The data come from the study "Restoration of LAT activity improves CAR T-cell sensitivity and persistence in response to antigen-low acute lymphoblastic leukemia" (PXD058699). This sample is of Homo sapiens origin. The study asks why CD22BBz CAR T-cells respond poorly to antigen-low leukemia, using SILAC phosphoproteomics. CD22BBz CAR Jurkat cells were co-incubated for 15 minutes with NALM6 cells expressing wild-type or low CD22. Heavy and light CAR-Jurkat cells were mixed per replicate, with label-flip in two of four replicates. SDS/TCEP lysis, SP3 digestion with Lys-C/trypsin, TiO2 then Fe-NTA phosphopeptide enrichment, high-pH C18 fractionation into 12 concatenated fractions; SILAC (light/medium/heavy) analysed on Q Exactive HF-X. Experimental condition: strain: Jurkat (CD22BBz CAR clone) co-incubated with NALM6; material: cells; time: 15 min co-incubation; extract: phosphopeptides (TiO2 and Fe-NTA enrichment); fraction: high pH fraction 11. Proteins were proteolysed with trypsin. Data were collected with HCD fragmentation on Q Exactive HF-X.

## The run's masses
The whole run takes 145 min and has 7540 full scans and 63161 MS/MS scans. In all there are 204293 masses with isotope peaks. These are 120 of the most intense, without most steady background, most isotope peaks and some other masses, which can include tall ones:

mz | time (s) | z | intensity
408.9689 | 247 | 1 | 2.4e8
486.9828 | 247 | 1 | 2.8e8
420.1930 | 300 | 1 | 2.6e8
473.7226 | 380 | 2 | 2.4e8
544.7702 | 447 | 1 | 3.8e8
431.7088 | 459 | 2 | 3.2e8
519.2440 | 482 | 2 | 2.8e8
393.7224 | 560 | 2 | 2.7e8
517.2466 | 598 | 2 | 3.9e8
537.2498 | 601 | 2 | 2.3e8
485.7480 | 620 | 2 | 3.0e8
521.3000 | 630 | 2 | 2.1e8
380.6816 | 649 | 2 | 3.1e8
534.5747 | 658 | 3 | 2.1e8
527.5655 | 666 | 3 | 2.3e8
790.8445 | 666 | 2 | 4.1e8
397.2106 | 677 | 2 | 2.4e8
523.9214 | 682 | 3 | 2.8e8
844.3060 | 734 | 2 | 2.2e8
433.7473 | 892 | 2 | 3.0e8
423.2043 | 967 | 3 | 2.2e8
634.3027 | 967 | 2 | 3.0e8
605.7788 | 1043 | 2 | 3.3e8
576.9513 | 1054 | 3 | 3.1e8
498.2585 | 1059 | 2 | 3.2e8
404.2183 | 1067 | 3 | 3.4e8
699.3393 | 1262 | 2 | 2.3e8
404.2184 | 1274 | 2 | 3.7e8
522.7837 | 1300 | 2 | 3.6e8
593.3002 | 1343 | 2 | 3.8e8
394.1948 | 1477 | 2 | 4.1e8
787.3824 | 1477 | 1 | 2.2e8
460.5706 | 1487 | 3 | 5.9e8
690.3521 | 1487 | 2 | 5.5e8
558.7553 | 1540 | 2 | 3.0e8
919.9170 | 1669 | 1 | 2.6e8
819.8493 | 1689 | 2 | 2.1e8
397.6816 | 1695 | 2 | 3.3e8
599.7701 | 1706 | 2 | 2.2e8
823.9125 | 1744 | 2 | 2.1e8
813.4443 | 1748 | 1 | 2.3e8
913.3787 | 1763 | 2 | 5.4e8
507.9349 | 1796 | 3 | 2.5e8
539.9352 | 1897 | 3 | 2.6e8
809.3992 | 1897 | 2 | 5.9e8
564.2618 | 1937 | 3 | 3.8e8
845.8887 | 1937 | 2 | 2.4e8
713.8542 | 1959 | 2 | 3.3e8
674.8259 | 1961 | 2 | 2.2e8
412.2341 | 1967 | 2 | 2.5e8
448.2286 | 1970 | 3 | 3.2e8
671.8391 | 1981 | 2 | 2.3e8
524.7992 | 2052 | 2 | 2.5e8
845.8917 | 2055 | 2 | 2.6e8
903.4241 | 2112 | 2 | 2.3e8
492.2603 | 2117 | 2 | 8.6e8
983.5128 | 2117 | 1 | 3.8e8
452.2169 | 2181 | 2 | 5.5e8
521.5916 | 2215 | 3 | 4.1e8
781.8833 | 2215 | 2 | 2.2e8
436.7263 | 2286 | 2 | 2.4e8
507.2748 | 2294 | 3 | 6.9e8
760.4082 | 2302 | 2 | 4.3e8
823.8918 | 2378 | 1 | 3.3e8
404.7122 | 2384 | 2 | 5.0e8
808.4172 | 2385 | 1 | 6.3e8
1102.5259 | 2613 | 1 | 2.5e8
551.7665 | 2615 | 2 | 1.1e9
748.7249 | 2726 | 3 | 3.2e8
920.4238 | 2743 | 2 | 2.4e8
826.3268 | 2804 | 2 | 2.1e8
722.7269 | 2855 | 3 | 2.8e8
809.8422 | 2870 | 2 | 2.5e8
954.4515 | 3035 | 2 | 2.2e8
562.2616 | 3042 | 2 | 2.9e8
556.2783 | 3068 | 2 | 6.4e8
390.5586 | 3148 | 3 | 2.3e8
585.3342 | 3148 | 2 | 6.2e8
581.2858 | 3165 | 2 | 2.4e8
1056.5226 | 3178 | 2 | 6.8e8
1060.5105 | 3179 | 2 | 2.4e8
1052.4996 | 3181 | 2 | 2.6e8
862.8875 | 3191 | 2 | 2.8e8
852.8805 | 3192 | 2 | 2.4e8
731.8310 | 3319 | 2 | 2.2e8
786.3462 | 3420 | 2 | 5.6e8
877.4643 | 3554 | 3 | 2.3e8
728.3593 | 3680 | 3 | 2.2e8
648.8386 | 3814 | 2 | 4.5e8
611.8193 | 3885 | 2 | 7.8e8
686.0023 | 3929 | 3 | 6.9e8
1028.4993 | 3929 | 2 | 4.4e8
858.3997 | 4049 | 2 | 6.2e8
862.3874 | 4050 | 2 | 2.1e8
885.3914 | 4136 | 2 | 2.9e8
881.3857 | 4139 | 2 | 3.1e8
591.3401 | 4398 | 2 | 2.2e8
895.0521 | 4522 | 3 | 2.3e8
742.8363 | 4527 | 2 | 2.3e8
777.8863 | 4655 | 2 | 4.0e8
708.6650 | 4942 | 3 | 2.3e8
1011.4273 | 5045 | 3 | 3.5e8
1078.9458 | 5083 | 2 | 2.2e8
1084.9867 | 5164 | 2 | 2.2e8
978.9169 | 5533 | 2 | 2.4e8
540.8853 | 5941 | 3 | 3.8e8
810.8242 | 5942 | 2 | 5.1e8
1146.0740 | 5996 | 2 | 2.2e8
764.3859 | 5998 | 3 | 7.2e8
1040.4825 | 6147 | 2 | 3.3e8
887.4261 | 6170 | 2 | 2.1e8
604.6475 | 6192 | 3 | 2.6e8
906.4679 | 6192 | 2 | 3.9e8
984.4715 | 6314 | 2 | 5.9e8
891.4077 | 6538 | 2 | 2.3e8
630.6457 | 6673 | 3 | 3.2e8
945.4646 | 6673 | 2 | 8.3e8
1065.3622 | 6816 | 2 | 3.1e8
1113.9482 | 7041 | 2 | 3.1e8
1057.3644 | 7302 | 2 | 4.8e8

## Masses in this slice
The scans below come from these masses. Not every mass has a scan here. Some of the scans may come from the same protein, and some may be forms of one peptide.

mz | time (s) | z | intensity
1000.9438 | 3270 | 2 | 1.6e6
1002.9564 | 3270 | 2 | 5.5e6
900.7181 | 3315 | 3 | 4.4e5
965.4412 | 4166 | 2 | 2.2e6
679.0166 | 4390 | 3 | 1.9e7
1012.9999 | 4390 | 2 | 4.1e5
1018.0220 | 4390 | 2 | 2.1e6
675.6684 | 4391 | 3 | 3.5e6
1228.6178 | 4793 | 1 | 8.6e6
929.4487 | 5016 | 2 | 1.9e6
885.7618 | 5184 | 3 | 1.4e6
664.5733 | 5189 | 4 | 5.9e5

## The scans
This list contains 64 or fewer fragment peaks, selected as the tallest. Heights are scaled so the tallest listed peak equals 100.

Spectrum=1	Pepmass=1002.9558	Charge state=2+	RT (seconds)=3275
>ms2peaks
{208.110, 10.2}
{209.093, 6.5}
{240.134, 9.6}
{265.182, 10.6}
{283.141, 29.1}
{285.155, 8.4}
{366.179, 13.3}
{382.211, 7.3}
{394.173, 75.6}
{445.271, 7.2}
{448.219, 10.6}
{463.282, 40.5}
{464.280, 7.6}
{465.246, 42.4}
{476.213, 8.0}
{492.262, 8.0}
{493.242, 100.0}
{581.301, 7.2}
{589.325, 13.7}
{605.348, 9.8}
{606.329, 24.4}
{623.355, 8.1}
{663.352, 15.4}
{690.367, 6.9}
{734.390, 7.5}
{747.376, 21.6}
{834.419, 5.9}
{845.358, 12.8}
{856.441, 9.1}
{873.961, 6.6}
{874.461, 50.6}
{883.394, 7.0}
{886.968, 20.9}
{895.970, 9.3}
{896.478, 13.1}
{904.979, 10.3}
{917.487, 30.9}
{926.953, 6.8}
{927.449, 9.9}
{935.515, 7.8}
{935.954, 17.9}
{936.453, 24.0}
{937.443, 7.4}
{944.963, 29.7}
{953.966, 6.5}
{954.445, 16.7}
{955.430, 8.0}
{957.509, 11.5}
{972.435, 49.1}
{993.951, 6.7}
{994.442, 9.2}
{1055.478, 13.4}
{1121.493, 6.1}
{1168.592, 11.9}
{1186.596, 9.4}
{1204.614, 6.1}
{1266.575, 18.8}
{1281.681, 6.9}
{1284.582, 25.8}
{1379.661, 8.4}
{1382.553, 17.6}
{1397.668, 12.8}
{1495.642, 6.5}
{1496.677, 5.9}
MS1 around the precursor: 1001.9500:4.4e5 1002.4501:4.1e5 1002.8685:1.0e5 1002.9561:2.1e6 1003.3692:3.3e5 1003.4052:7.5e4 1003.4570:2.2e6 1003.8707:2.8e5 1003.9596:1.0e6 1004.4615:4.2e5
Ions assigned: 208.110 -> b2-H2O, 209.093 -> b2-NH3, 265.182 -> y2, 283.141 -> b3, 285.155 -> int GQV, 382.211 -> int PGQV, 394.173 -> b4-NH3, 445.271 -> y4-H2O, 463.282 -> y4, 492.262 -> b5-H2O, 493.242 -> b5-NH3, 589.325 -> y6-H3PO4, 605.348 -> b6-H2O, 606.329 -> b6-NH3, 623.355 -> b6, 663.352 -> b7-NH3, 690.367 -> y7-H3PO4, 734.390 -> b8-NH3, 874.461 -> y9-H3PO4, 953.966 -> prec-H3PO4++, 972.435 -> y9, 993.951 -> prec-H2O++, 994.442 -> prec-NH3++, 1055.478 -> y10-H3PO4, 1284.582 -> y13-H3PO4, 1382.553 -> y13, 1397.668 -> y14-H3PO4, 1495.642 -> y14
Putative IDs: {"QPGQVIGATT(+79.97)PSTGS(+79.97)PTNK(+4.03)": "95%"}
Source protein: YEATS domain-containing protein 2 (YEATS2, Q9ULM3)

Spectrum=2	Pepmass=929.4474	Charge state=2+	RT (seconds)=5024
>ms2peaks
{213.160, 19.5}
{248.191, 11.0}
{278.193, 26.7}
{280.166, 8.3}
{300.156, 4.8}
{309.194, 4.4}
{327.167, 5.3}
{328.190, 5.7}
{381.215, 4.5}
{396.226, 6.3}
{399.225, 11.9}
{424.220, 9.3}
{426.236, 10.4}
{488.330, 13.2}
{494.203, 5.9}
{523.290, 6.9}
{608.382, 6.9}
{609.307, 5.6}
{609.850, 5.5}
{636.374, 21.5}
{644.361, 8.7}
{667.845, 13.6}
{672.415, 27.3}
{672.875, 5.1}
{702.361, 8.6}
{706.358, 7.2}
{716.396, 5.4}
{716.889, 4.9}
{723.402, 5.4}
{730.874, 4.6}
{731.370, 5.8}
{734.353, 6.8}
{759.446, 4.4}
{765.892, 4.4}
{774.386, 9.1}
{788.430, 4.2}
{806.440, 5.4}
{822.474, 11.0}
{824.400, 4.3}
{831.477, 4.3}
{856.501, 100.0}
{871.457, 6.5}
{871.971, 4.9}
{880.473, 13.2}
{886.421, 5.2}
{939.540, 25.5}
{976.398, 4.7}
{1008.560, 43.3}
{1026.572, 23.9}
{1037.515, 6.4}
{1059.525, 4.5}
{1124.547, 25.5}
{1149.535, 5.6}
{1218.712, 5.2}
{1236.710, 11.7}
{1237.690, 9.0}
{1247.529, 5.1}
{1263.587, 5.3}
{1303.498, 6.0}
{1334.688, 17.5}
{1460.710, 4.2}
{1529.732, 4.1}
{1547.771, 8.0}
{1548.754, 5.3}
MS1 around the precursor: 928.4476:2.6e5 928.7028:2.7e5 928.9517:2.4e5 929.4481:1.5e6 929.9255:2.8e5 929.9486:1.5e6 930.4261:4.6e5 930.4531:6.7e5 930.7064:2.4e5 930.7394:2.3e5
Ions assigned: 213.160 -> b2, 278.193 -> y2, 426.236 -> b5-H3PO4, 488.330 -> y4, 523.290 -> b6-H3PO4, 636.374 -> b7-H3PO4, 667.845 -> y12++, 672.415 -> y6, 702.361 -> y13-H3PO4++, 706.358 -> a7, 723.402 -> b8-H3PO4, 730.874 -> y14-H3PO4++, 731.370 -> y14-H3PO4++ iso1, 734.353 -> b7, 759.446 -> y7, 774.386 -> y15-H3PO4++, 856.501 -> y8, 939.540 -> y9-H3PO4, 1026.572 -> y10-H3PO4, 1037.515 -> y9, 1124.547 -> y10, 1236.710 -> y12-H3PO4, 1334.688 -> y12, 1547.771 -> y15-H3PO4
Putative IDs: {"IVSGS(+79.97)PIST(+79.97)PSPSPLPR(+6.02)": "95%"}
Source protein: YEATS domain-containing protein 2 (YEATS2, Q9ULM3)

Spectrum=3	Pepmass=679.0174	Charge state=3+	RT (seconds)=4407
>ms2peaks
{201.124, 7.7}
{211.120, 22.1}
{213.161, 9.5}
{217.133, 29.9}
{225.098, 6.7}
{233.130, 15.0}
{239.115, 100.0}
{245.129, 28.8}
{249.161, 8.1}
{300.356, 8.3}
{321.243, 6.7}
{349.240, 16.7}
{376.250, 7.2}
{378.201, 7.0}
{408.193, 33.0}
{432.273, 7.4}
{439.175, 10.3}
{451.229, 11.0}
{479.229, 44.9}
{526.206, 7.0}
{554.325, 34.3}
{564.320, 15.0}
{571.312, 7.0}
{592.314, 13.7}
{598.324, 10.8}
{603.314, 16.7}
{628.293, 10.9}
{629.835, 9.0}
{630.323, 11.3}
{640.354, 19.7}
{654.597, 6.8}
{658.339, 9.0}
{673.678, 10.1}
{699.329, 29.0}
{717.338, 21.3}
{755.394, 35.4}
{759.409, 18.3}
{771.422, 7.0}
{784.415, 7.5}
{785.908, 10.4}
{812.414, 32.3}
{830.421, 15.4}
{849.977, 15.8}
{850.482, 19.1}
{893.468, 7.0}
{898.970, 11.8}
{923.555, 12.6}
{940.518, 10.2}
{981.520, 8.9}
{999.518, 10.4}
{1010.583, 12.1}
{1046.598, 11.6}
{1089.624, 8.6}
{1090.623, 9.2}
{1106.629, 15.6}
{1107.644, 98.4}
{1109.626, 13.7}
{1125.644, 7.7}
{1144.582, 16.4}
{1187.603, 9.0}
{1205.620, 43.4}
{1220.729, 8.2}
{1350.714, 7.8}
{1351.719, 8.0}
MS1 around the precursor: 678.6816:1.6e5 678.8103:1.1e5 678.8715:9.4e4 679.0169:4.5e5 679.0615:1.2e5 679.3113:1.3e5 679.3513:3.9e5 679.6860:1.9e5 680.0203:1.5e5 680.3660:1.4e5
Ions assigned: 201.124 -> int SL, 211.120 -> a2, 217.133 -> int PF-CO, 239.115 -> b2, 245.129 -> int PF, 349.240 -> y3, 408.193 -> int PFY, 432.273 -> y4-H3PO4, 479.229 -> int PFYA, 554.325 -> y10-H3PO4++, 592.314 -> int PFYAL, 603.314 -> y10++, 628.293 -> b5-H2O, 699.329 -> b6-H2O, 717.338 -> b6, 812.414 -> b7-H2O, 830.421 -> b7, 849.977 -> y15-H3PO4++, 850.482 -> y15-H3PO4++ iso1, 898.970 -> y15++, 923.555 -> y8-H3PO4, 1010.583 -> y9-H3PO4, 1107.644 -> y10-H3PO4, 1187.603 -> y10-H2O, 1205.620 -> y10, 1220.729 -> y11-H3PO4
Putative IDs: {"HTPFYALPSSLER(+6.02)T(+79.97)PTK(+4.03)": "75%", "HTPFYALPSS(+79.97)LER(+6.02)TPTK(+4.03)": "10%", "other": "15%"}
Source protein: YEATS domain-containing protein 2 (YEATS2, Q9ULM3)

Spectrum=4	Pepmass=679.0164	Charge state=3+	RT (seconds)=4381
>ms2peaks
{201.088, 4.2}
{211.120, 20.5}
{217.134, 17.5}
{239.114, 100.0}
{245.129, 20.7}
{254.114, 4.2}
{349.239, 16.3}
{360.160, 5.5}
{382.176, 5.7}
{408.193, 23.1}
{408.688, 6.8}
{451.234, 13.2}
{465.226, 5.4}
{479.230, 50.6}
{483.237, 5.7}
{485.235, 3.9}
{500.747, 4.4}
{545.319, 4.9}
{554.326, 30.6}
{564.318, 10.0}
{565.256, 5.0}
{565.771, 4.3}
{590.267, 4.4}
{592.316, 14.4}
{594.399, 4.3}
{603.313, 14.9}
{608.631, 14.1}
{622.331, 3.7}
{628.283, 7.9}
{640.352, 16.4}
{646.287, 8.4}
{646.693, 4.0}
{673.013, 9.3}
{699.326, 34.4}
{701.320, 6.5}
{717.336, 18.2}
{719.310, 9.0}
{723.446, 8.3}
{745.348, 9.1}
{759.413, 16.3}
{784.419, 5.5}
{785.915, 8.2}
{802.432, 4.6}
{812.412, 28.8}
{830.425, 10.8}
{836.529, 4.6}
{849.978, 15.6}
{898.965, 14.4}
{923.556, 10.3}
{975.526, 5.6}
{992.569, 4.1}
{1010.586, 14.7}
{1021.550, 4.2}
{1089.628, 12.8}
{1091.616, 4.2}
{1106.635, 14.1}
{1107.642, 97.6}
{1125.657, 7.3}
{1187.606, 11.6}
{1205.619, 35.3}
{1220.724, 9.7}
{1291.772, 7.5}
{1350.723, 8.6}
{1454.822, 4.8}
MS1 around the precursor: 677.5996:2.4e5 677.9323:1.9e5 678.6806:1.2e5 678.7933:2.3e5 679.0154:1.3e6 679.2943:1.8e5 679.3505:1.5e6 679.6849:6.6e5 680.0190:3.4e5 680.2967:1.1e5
Ions assigned: 211.120 -> a2, 217.134 -> int PF-CO, 239.114 -> b2, 245.129 -> int PF, 349.239 -> y3, 382.176 -> int FYA, 408.193 -> int PFY, 465.226 -> b4-H2O, 479.230 -> int PFYA, 483.237 -> b4, 554.326 -> y10-H3PO4++, 592.316 -> int PFYAL, 594.399 -> y5-H3PO4, 603.313 -> y10++, 628.283 -> b5-H2O, 673.013 -> prec-H2O+++, 699.326 -> b6-H2O, 717.336 -> b6, 723.446 -> y6-H3PO4, 812.412 -> b7-H2O, 830.425 -> b7, 836.529 -> y7-H3PO4, 849.978 -> y15-H3PO4++, 898.965 -> y15++, 923.556 -> y8-H3PO4, 1010.586 -> y9-H3PO4, 1107.642 -> y10-H3PO4, 1187.606 -> y10-H2O, 1205.619 -> y10, 1220.724 -> y11-H3PO4, 1291.772 -> y12-H3PO4, 1454.822 -> y13-H3PO4
Putative IDs: {"HTPFYALPSSLER(+6.02)T(+79.97)PTK(+4.03)": "95%"}
Source protein: YEATS domain-containing protein 2 (YEATS2, Q9ULM3)

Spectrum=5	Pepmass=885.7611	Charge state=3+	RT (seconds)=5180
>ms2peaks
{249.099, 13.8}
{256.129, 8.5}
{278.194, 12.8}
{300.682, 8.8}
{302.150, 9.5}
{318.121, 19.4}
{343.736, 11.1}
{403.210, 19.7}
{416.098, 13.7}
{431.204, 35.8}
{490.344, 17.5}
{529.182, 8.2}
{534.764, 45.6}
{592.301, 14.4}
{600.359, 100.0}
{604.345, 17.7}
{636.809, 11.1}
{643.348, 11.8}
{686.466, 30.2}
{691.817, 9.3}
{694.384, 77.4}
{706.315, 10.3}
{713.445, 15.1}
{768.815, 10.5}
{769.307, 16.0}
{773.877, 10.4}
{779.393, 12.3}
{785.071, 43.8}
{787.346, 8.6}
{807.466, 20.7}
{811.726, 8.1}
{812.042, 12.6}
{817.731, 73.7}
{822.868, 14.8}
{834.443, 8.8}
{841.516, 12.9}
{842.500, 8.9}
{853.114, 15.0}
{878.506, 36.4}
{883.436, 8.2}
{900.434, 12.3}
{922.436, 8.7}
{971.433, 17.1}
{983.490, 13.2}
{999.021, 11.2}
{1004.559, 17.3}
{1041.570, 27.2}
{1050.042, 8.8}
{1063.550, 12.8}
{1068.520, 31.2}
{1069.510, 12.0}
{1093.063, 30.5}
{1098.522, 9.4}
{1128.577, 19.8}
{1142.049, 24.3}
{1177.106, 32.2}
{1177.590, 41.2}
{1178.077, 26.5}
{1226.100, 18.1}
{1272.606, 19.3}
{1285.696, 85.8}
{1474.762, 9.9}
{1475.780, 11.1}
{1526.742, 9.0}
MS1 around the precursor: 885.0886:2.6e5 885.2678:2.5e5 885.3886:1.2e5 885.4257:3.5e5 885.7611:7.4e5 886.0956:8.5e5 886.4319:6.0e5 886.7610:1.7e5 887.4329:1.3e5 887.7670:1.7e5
Ions assigned: 256.129 -> int PAS, 302.150 -> b3, 636.809 -> b12-H3PO4++, 643.348 -> y11++, 694.384 -> y6, 807.466 -> y7, 817.731 -> y21+++, 834.443 -> y14-H3PO4++, 853.114 -> prec-H3PO4+++, 878.506 -> y8, 883.436 -> y14++, 983.490 -> y16++, 999.021 -> y17-H3PO4++, 1041.570 -> y9, 1093.063 -> y19-H3PO4++, 1098.522 -> y18++, 1128.577 -> y20-H3PO4++, 1142.049 -> y19++, 1177.106 -> y21-H3PO4++, 1226.100 -> y21++, 1272.606 -> b12-H3PO4, 1285.696 -> y11
Putative IDs: {"GFPASTEAER(+6.02)HT(+79.97)PFYALPSSLER(+6.02)": "99%"}
Source protein: YEATS domain-containing protein 2 (YEATS2, Q9ULM3)

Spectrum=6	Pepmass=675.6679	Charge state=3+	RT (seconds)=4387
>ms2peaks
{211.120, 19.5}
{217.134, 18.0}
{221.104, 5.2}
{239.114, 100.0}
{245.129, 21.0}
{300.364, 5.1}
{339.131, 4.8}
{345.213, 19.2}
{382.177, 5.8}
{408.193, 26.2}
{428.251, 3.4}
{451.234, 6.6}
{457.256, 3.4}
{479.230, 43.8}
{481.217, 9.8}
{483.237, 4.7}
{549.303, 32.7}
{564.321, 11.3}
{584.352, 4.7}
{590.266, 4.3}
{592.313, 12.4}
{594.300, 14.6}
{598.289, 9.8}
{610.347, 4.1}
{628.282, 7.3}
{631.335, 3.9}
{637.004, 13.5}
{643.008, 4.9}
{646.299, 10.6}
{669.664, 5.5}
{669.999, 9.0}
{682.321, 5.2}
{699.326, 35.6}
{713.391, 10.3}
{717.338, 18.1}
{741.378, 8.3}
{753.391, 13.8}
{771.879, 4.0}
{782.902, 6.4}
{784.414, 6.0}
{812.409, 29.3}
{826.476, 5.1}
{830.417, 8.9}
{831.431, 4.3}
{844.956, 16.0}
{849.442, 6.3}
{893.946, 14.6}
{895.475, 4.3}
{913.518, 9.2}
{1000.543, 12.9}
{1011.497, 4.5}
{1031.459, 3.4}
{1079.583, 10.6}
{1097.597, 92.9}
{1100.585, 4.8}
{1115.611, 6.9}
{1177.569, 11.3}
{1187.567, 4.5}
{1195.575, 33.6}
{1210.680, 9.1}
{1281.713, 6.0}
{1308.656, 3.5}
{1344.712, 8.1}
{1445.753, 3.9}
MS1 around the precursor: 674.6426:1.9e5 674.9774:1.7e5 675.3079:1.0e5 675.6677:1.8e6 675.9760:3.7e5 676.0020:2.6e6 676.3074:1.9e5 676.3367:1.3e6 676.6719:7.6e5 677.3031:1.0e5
Relative to scan 4, the neutral mass is about 10.05 Da lighter. The peaks in common include that scan's b2, b4, b6 and b7. Moved by the same mass, divided by the ion's charge: that scan's y10 to 1195.575, y10++ to 598.289, y15++ to 893.946.
Ions assigned: 211.120 -> a2, 217.134 -> int PF-CO, 221.104 -> b2-H2O, 239.114 -> b2, 245.129 -> int PF, 345.213 -> y3, 382.177 -> int FYA, 408.193 -> int PFY, 428.251 -> y4-H3PO4, 457.256 -> y8-H3PO4++, 479.230 -> int PFYA, 483.237 -> b4, 549.303 -> y10-H3PO4++, 584.352 -> y5-H3PO4, 592.313 -> int PFYAL, 598.289 -> y10++, 628.282 -> b5-H2O, 643.008 -> prec-H3PO4+++, 646.299 -> b5, 669.664 -> prec-H2O+++, 669.999 -> prec-NH3+++, 682.321 -> y5, 699.326 -> b6-H2O, 713.391 -> y6-H3PO4, 717.338 -> b6, 741.378 -> b13-H2O++, 771.879 -> y13++, 812.409 -> b7-H2O, 826.476 -> y7-H3PO4, 830.417 -> b7, 844.956 -> y15-H3PO4++, 893.946 -> y15++, 895.475 -> y16-H3PO4++, 913.518 -> y8-H3PO4, 1000.543 -> y9-H3PO4, 1011.497 -> y8, 1097.597 -> y10-H3PO4, 1177.569 -> y10-H2O, 1195.575 -> y10, 1210.680 -> y11-H3PO4, 1281.713 -> y12-H3PO4, 1308.656 -> y11
Putative IDs: {"HTPFYALPSSLERT(+79.97)PTK": "90%", "HTPFYALPSSLERTPT(+79.97)K": "5%"}
Source protein: YEATS domain-containing protein 2 (YEATS2, Q9ULM3)

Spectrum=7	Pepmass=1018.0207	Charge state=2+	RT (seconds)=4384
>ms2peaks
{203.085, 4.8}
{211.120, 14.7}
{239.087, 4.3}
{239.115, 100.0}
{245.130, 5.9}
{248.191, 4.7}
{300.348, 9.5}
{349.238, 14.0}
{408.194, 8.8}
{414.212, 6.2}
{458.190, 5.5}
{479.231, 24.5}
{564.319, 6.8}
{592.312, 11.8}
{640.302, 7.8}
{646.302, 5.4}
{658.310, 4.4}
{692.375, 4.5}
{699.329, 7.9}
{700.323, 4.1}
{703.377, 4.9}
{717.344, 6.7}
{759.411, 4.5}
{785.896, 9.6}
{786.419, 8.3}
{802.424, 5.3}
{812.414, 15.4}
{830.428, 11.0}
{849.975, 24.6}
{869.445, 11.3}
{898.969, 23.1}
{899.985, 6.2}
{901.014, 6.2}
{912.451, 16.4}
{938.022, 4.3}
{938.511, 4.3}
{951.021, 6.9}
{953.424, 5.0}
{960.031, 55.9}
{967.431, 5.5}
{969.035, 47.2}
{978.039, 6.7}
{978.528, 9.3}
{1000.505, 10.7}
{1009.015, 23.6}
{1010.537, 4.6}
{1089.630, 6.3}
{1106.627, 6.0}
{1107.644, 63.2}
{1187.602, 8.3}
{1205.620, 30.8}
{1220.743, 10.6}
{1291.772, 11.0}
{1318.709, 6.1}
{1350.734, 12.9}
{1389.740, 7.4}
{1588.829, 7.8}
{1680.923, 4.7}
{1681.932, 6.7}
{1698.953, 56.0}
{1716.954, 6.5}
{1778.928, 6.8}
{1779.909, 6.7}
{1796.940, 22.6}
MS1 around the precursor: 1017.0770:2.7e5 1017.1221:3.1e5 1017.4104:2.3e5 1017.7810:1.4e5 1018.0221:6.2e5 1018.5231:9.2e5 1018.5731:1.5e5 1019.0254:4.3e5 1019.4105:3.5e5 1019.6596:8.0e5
Same neutral mass as scan 4, in a different charge state and at about the same time. Recurring here: scan 4's b2, b6, b7, y3, y10 and y15++.
Ions assigned: 211.120 -> a2, 239.115 -> b2, 245.130 -> int PF, 349.238 -> y3, 408.194 -> int PFY, 479.231 -> int PFYA, 592.312 -> int PFYAL, 646.302 -> b5, 692.375 -> y5, 699.329 -> b6-H2O, 717.344 -> b6, 802.424 -> a7, 812.414 -> b7-H2O, 830.428 -> b7, 849.975 -> y15-H3PO4++, 898.969 -> y15++, 969.035 -> prec-H3PO4++, 1009.015 -> prec-H2O++, 1107.644 -> y10-H3PO4, 1187.602 -> y10-H2O, 1205.620 -> y10, 1220.743 -> y11-H3PO4, 1291.772 -> y12-H3PO4, 1318.709 -> y11, 1389.740 -> y12, 1588.829 -> b14-H3PO4, 1698.953 -> y15-H3PO4, 1778.928 -> y15-H2O, 1779.909 -> y15-NH3, 1796.940 -> y15
Putative IDs: {"HTPFYALPSSLER(+6.02)T(+79.97)PTK(+4.03)": "70%", "HTPFYALPSS(+79.97)LER(+6.02)TPTK(+4.03)": "5%", "HTPFYALPSSLER(+6.02)TPT(+79.97)K(+4.03)": "5%", "other": "20%"}
Source protein: YEATS domain-containing protein 2 (YEATS2, Q9ULM3)

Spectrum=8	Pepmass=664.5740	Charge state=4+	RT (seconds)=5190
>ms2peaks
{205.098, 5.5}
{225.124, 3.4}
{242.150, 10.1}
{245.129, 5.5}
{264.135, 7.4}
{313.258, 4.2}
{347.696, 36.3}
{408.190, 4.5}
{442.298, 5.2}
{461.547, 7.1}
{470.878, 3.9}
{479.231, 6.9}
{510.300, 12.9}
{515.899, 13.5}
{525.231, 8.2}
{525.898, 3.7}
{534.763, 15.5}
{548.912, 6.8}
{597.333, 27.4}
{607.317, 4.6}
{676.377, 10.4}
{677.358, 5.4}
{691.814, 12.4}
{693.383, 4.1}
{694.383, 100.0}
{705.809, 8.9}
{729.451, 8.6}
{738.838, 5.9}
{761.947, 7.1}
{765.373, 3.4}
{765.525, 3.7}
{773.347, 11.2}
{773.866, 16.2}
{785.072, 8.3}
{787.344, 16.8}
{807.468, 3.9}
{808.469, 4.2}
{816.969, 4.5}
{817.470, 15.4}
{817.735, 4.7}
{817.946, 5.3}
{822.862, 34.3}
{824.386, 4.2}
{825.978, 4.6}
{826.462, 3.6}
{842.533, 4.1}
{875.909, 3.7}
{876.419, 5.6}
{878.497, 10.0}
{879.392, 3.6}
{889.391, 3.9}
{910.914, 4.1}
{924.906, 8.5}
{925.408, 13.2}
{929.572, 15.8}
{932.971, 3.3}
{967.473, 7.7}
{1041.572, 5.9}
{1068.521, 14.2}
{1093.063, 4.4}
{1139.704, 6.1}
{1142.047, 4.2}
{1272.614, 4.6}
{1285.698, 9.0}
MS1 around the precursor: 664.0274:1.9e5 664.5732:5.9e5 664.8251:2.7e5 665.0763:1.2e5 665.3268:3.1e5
Ions assigned: 205.098 -> b2, 245.129 -> int FP, 347.696 -> y6++, 479.231 -> int PFYA, 510.300 -> y4, 597.333 -> y5, 676.377 -> y6-H2O, 677.358 -> y6-NH3, 694.383 -> y6, 807.468 -> y7, 817.735 -> y21+++, 875.909 -> b16-H3PO4++, 878.497 -> y8, 889.391 -> b15++, 924.906 -> b16++, 925.408 -> b16++ iso1, 1041.572 -> y9, 1093.063 -> y19-H3PO4++, 1142.047 -> y19++, 1272.614 -> b12-H3PO4, 1285.698 -> y11
Putative IDs: {"GFPASTEAER(+6.02)HT(+79.97)PFYALPSSLER(+6.02)": "45%", "GFPAS(+79.97)TEAER(+6.02)HTPFYALPSSLER(+6.02)": "25%", "GFPAST(+79.97)EAER(+6.02)HTPFYALPSSLER(+6.02)": "15%"}
Source protein: YEATS domain-containing protein 2 (YEATS2, Q9ULM3)

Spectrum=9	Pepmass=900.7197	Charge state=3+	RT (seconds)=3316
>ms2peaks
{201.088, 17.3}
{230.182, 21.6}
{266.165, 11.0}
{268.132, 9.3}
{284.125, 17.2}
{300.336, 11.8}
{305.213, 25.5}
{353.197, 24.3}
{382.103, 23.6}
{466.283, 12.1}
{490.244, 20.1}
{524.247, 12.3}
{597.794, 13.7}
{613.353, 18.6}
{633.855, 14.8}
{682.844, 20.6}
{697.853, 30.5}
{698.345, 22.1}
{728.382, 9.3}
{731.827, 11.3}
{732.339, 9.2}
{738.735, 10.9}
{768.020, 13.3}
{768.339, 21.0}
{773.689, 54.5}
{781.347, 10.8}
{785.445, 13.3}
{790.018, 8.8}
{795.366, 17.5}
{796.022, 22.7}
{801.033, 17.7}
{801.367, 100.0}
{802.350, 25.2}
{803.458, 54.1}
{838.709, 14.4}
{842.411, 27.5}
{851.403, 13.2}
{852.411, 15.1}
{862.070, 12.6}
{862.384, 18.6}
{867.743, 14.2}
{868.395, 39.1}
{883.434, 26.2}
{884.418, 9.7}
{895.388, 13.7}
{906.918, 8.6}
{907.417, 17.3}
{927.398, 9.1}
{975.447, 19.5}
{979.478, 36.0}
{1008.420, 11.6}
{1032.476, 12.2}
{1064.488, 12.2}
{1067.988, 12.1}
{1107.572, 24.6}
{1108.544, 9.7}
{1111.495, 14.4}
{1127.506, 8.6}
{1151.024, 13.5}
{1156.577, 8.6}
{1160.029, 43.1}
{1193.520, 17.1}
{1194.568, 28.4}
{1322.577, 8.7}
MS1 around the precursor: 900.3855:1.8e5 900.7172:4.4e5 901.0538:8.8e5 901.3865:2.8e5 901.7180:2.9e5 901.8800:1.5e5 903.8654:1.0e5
Ions assigned: 201.088 -> b2, 266.165 -> y2, 284.125 -> b3-H3PO4, 353.197 -> y3, 382.103 -> b3, 466.283 -> y4, 490.244 -> y8++, 597.794 -> y10++, 613.353 -> y5, 697.853 -> y12++, 728.382 -> y6, 773.689 -> y21+++, 842.411 -> y7, 906.918 -> y16++, 907.417 -> y16++ iso1, 975.447 -> y17++, 979.478 -> y8, 1032.476 -> y18++, 1067.988 -> y19++, 1111.495 -> y20++, 1151.024 -> y21-H2O++, 1160.029 -> y21++, 1194.568 -> y10
Putative IDs: {"AET(+79.97)PSANHSESDSLSQHNDFLSDK(+4.03)": "99%"}
Source protein: YEATS domain-containing protein 2 (YEATS2, Q9ULM3)

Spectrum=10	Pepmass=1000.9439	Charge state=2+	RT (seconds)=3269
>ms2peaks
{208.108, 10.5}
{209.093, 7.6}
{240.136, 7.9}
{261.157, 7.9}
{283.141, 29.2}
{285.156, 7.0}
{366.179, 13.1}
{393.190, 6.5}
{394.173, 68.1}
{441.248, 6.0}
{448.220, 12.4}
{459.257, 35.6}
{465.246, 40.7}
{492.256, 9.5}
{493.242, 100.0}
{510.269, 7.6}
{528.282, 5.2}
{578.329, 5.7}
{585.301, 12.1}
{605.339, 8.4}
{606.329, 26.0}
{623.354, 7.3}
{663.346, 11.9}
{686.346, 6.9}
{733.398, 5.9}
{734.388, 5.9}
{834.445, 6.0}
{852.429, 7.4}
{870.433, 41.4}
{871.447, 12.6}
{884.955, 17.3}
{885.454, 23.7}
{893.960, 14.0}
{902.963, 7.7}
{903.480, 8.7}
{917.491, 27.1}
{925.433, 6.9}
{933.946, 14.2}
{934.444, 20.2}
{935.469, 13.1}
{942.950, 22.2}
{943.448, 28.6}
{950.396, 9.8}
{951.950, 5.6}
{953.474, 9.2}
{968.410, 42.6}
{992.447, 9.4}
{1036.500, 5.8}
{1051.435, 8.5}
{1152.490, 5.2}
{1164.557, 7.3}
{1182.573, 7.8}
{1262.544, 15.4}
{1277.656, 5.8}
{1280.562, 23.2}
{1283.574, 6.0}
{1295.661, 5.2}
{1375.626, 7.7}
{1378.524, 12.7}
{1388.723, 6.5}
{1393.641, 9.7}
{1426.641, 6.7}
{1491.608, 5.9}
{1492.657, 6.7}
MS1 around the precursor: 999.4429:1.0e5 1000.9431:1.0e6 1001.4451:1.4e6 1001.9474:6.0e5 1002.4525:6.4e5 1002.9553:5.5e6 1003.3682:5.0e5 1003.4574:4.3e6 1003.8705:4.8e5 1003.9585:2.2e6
Relative to scan 1, this peptide measures about 4.02 Da lighter. Recurring here: that scan's b3 and b6. Shifted by that mass: that scan's y2 to 261.157, y4 to 459.257, y9 to 968.410, y13 to 1378.524, y14 to 1491.608.
Ions assigned: 208.108 -> b2-H2O, 209.093 -> b2-NH3, 261.157 -> y2, 283.141 -> b3, 285.156 -> int GQV, 393.190 -> b4-H2O, 394.173 -> b4-NH3, 441.248 -> y4-H2O, 459.257 -> y4, 492.256 -> b5-H2O, 493.242 -> b5-NH3, 510.269 -> b5, 528.282 -> y5-H3PO4, 585.301 -> y6-H3PO4, 605.339 -> b6-H2O, 606.329 -> b6-NH3, 623.354 -> b6, 663.346 -> b7-NH3, 686.346 -> y7-H3PO4, 733.398 -> b8-H2O, 734.388 -> b8-NH3, 834.445 -> b9-H2O, 870.433 -> y9-H3PO4, 950.396 -> y9-H2O, 951.950 -> prec-H3PO4++, 968.410 -> y9, 1152.490 -> y11-H3PO4, 1277.656 -> b14-H3PO4, 1280.562 -> y13-H3PO4, 1375.626 -> b14, 1378.524 -> y13, 1393.641 -> y14-H3PO4, 1491.608 -> y14
Putative IDs: {"QPGQVIGATT(+79.97)PSTGS(+79.97)PTNK": "90%", "QPGQVIGAT(+79.97)TPSTGS(+79.97)PTNK": "5%"}
Source protein: YEATS domain-containing protein 2 (YEATS2, Q9ULM3)

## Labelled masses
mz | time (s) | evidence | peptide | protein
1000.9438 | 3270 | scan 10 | QPGQVIGATT(+79.97)PSTGS(+79.97)PTNK (site uncertain) | YEATS2
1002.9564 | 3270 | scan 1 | QPGQVIGATT(+79.97)PSTGS(+79.97)PTNK(+4.03) | YEATS2
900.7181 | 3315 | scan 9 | AET(+79.97)PSANHSESDSLSQHNDFLSDK(+4.03) | YEATS2
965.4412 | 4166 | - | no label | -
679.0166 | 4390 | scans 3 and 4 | HTPFYALPSSLER(+6.02)T(+79.97)PTK(+4.03) | YEATS2
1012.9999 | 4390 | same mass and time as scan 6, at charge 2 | HTPFYALPSSLERT(+79.97)PTK (site uncertain) | YEATS2
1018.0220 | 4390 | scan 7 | HTPFYALPSSLER(+6.02)T(+79.97)PTK(+4.03) (site uncertain) | YEATS2
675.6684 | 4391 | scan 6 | HTPFYALPSSLERT(+79.97)PTK (site uncertain) | YEATS2
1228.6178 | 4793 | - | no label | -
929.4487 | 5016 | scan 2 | IVSGS(+79.97)PIST(+79.97)PSPSPLPR(+6.02) | YEATS2
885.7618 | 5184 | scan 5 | GFPASTEAER(+6.02)HT(+79.97)PFYALPSSLER(+6.02) | YEATS2
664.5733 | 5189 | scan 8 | GFPASTEAER(+6.02)HT(+79.97)PFYALPSSLER(+6.02) (site uncertain) | YEATS2

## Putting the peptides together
- Scans 1, 2, 3, 4, 5, 6, 7, 8, 9 and 10: 5 peptides of YEATS domain-containing protein 2 (YEATS2, Q9ULM3). These scans cover residues 130-153, 384-410, 461-477 and 505-523 of its 1422 residues.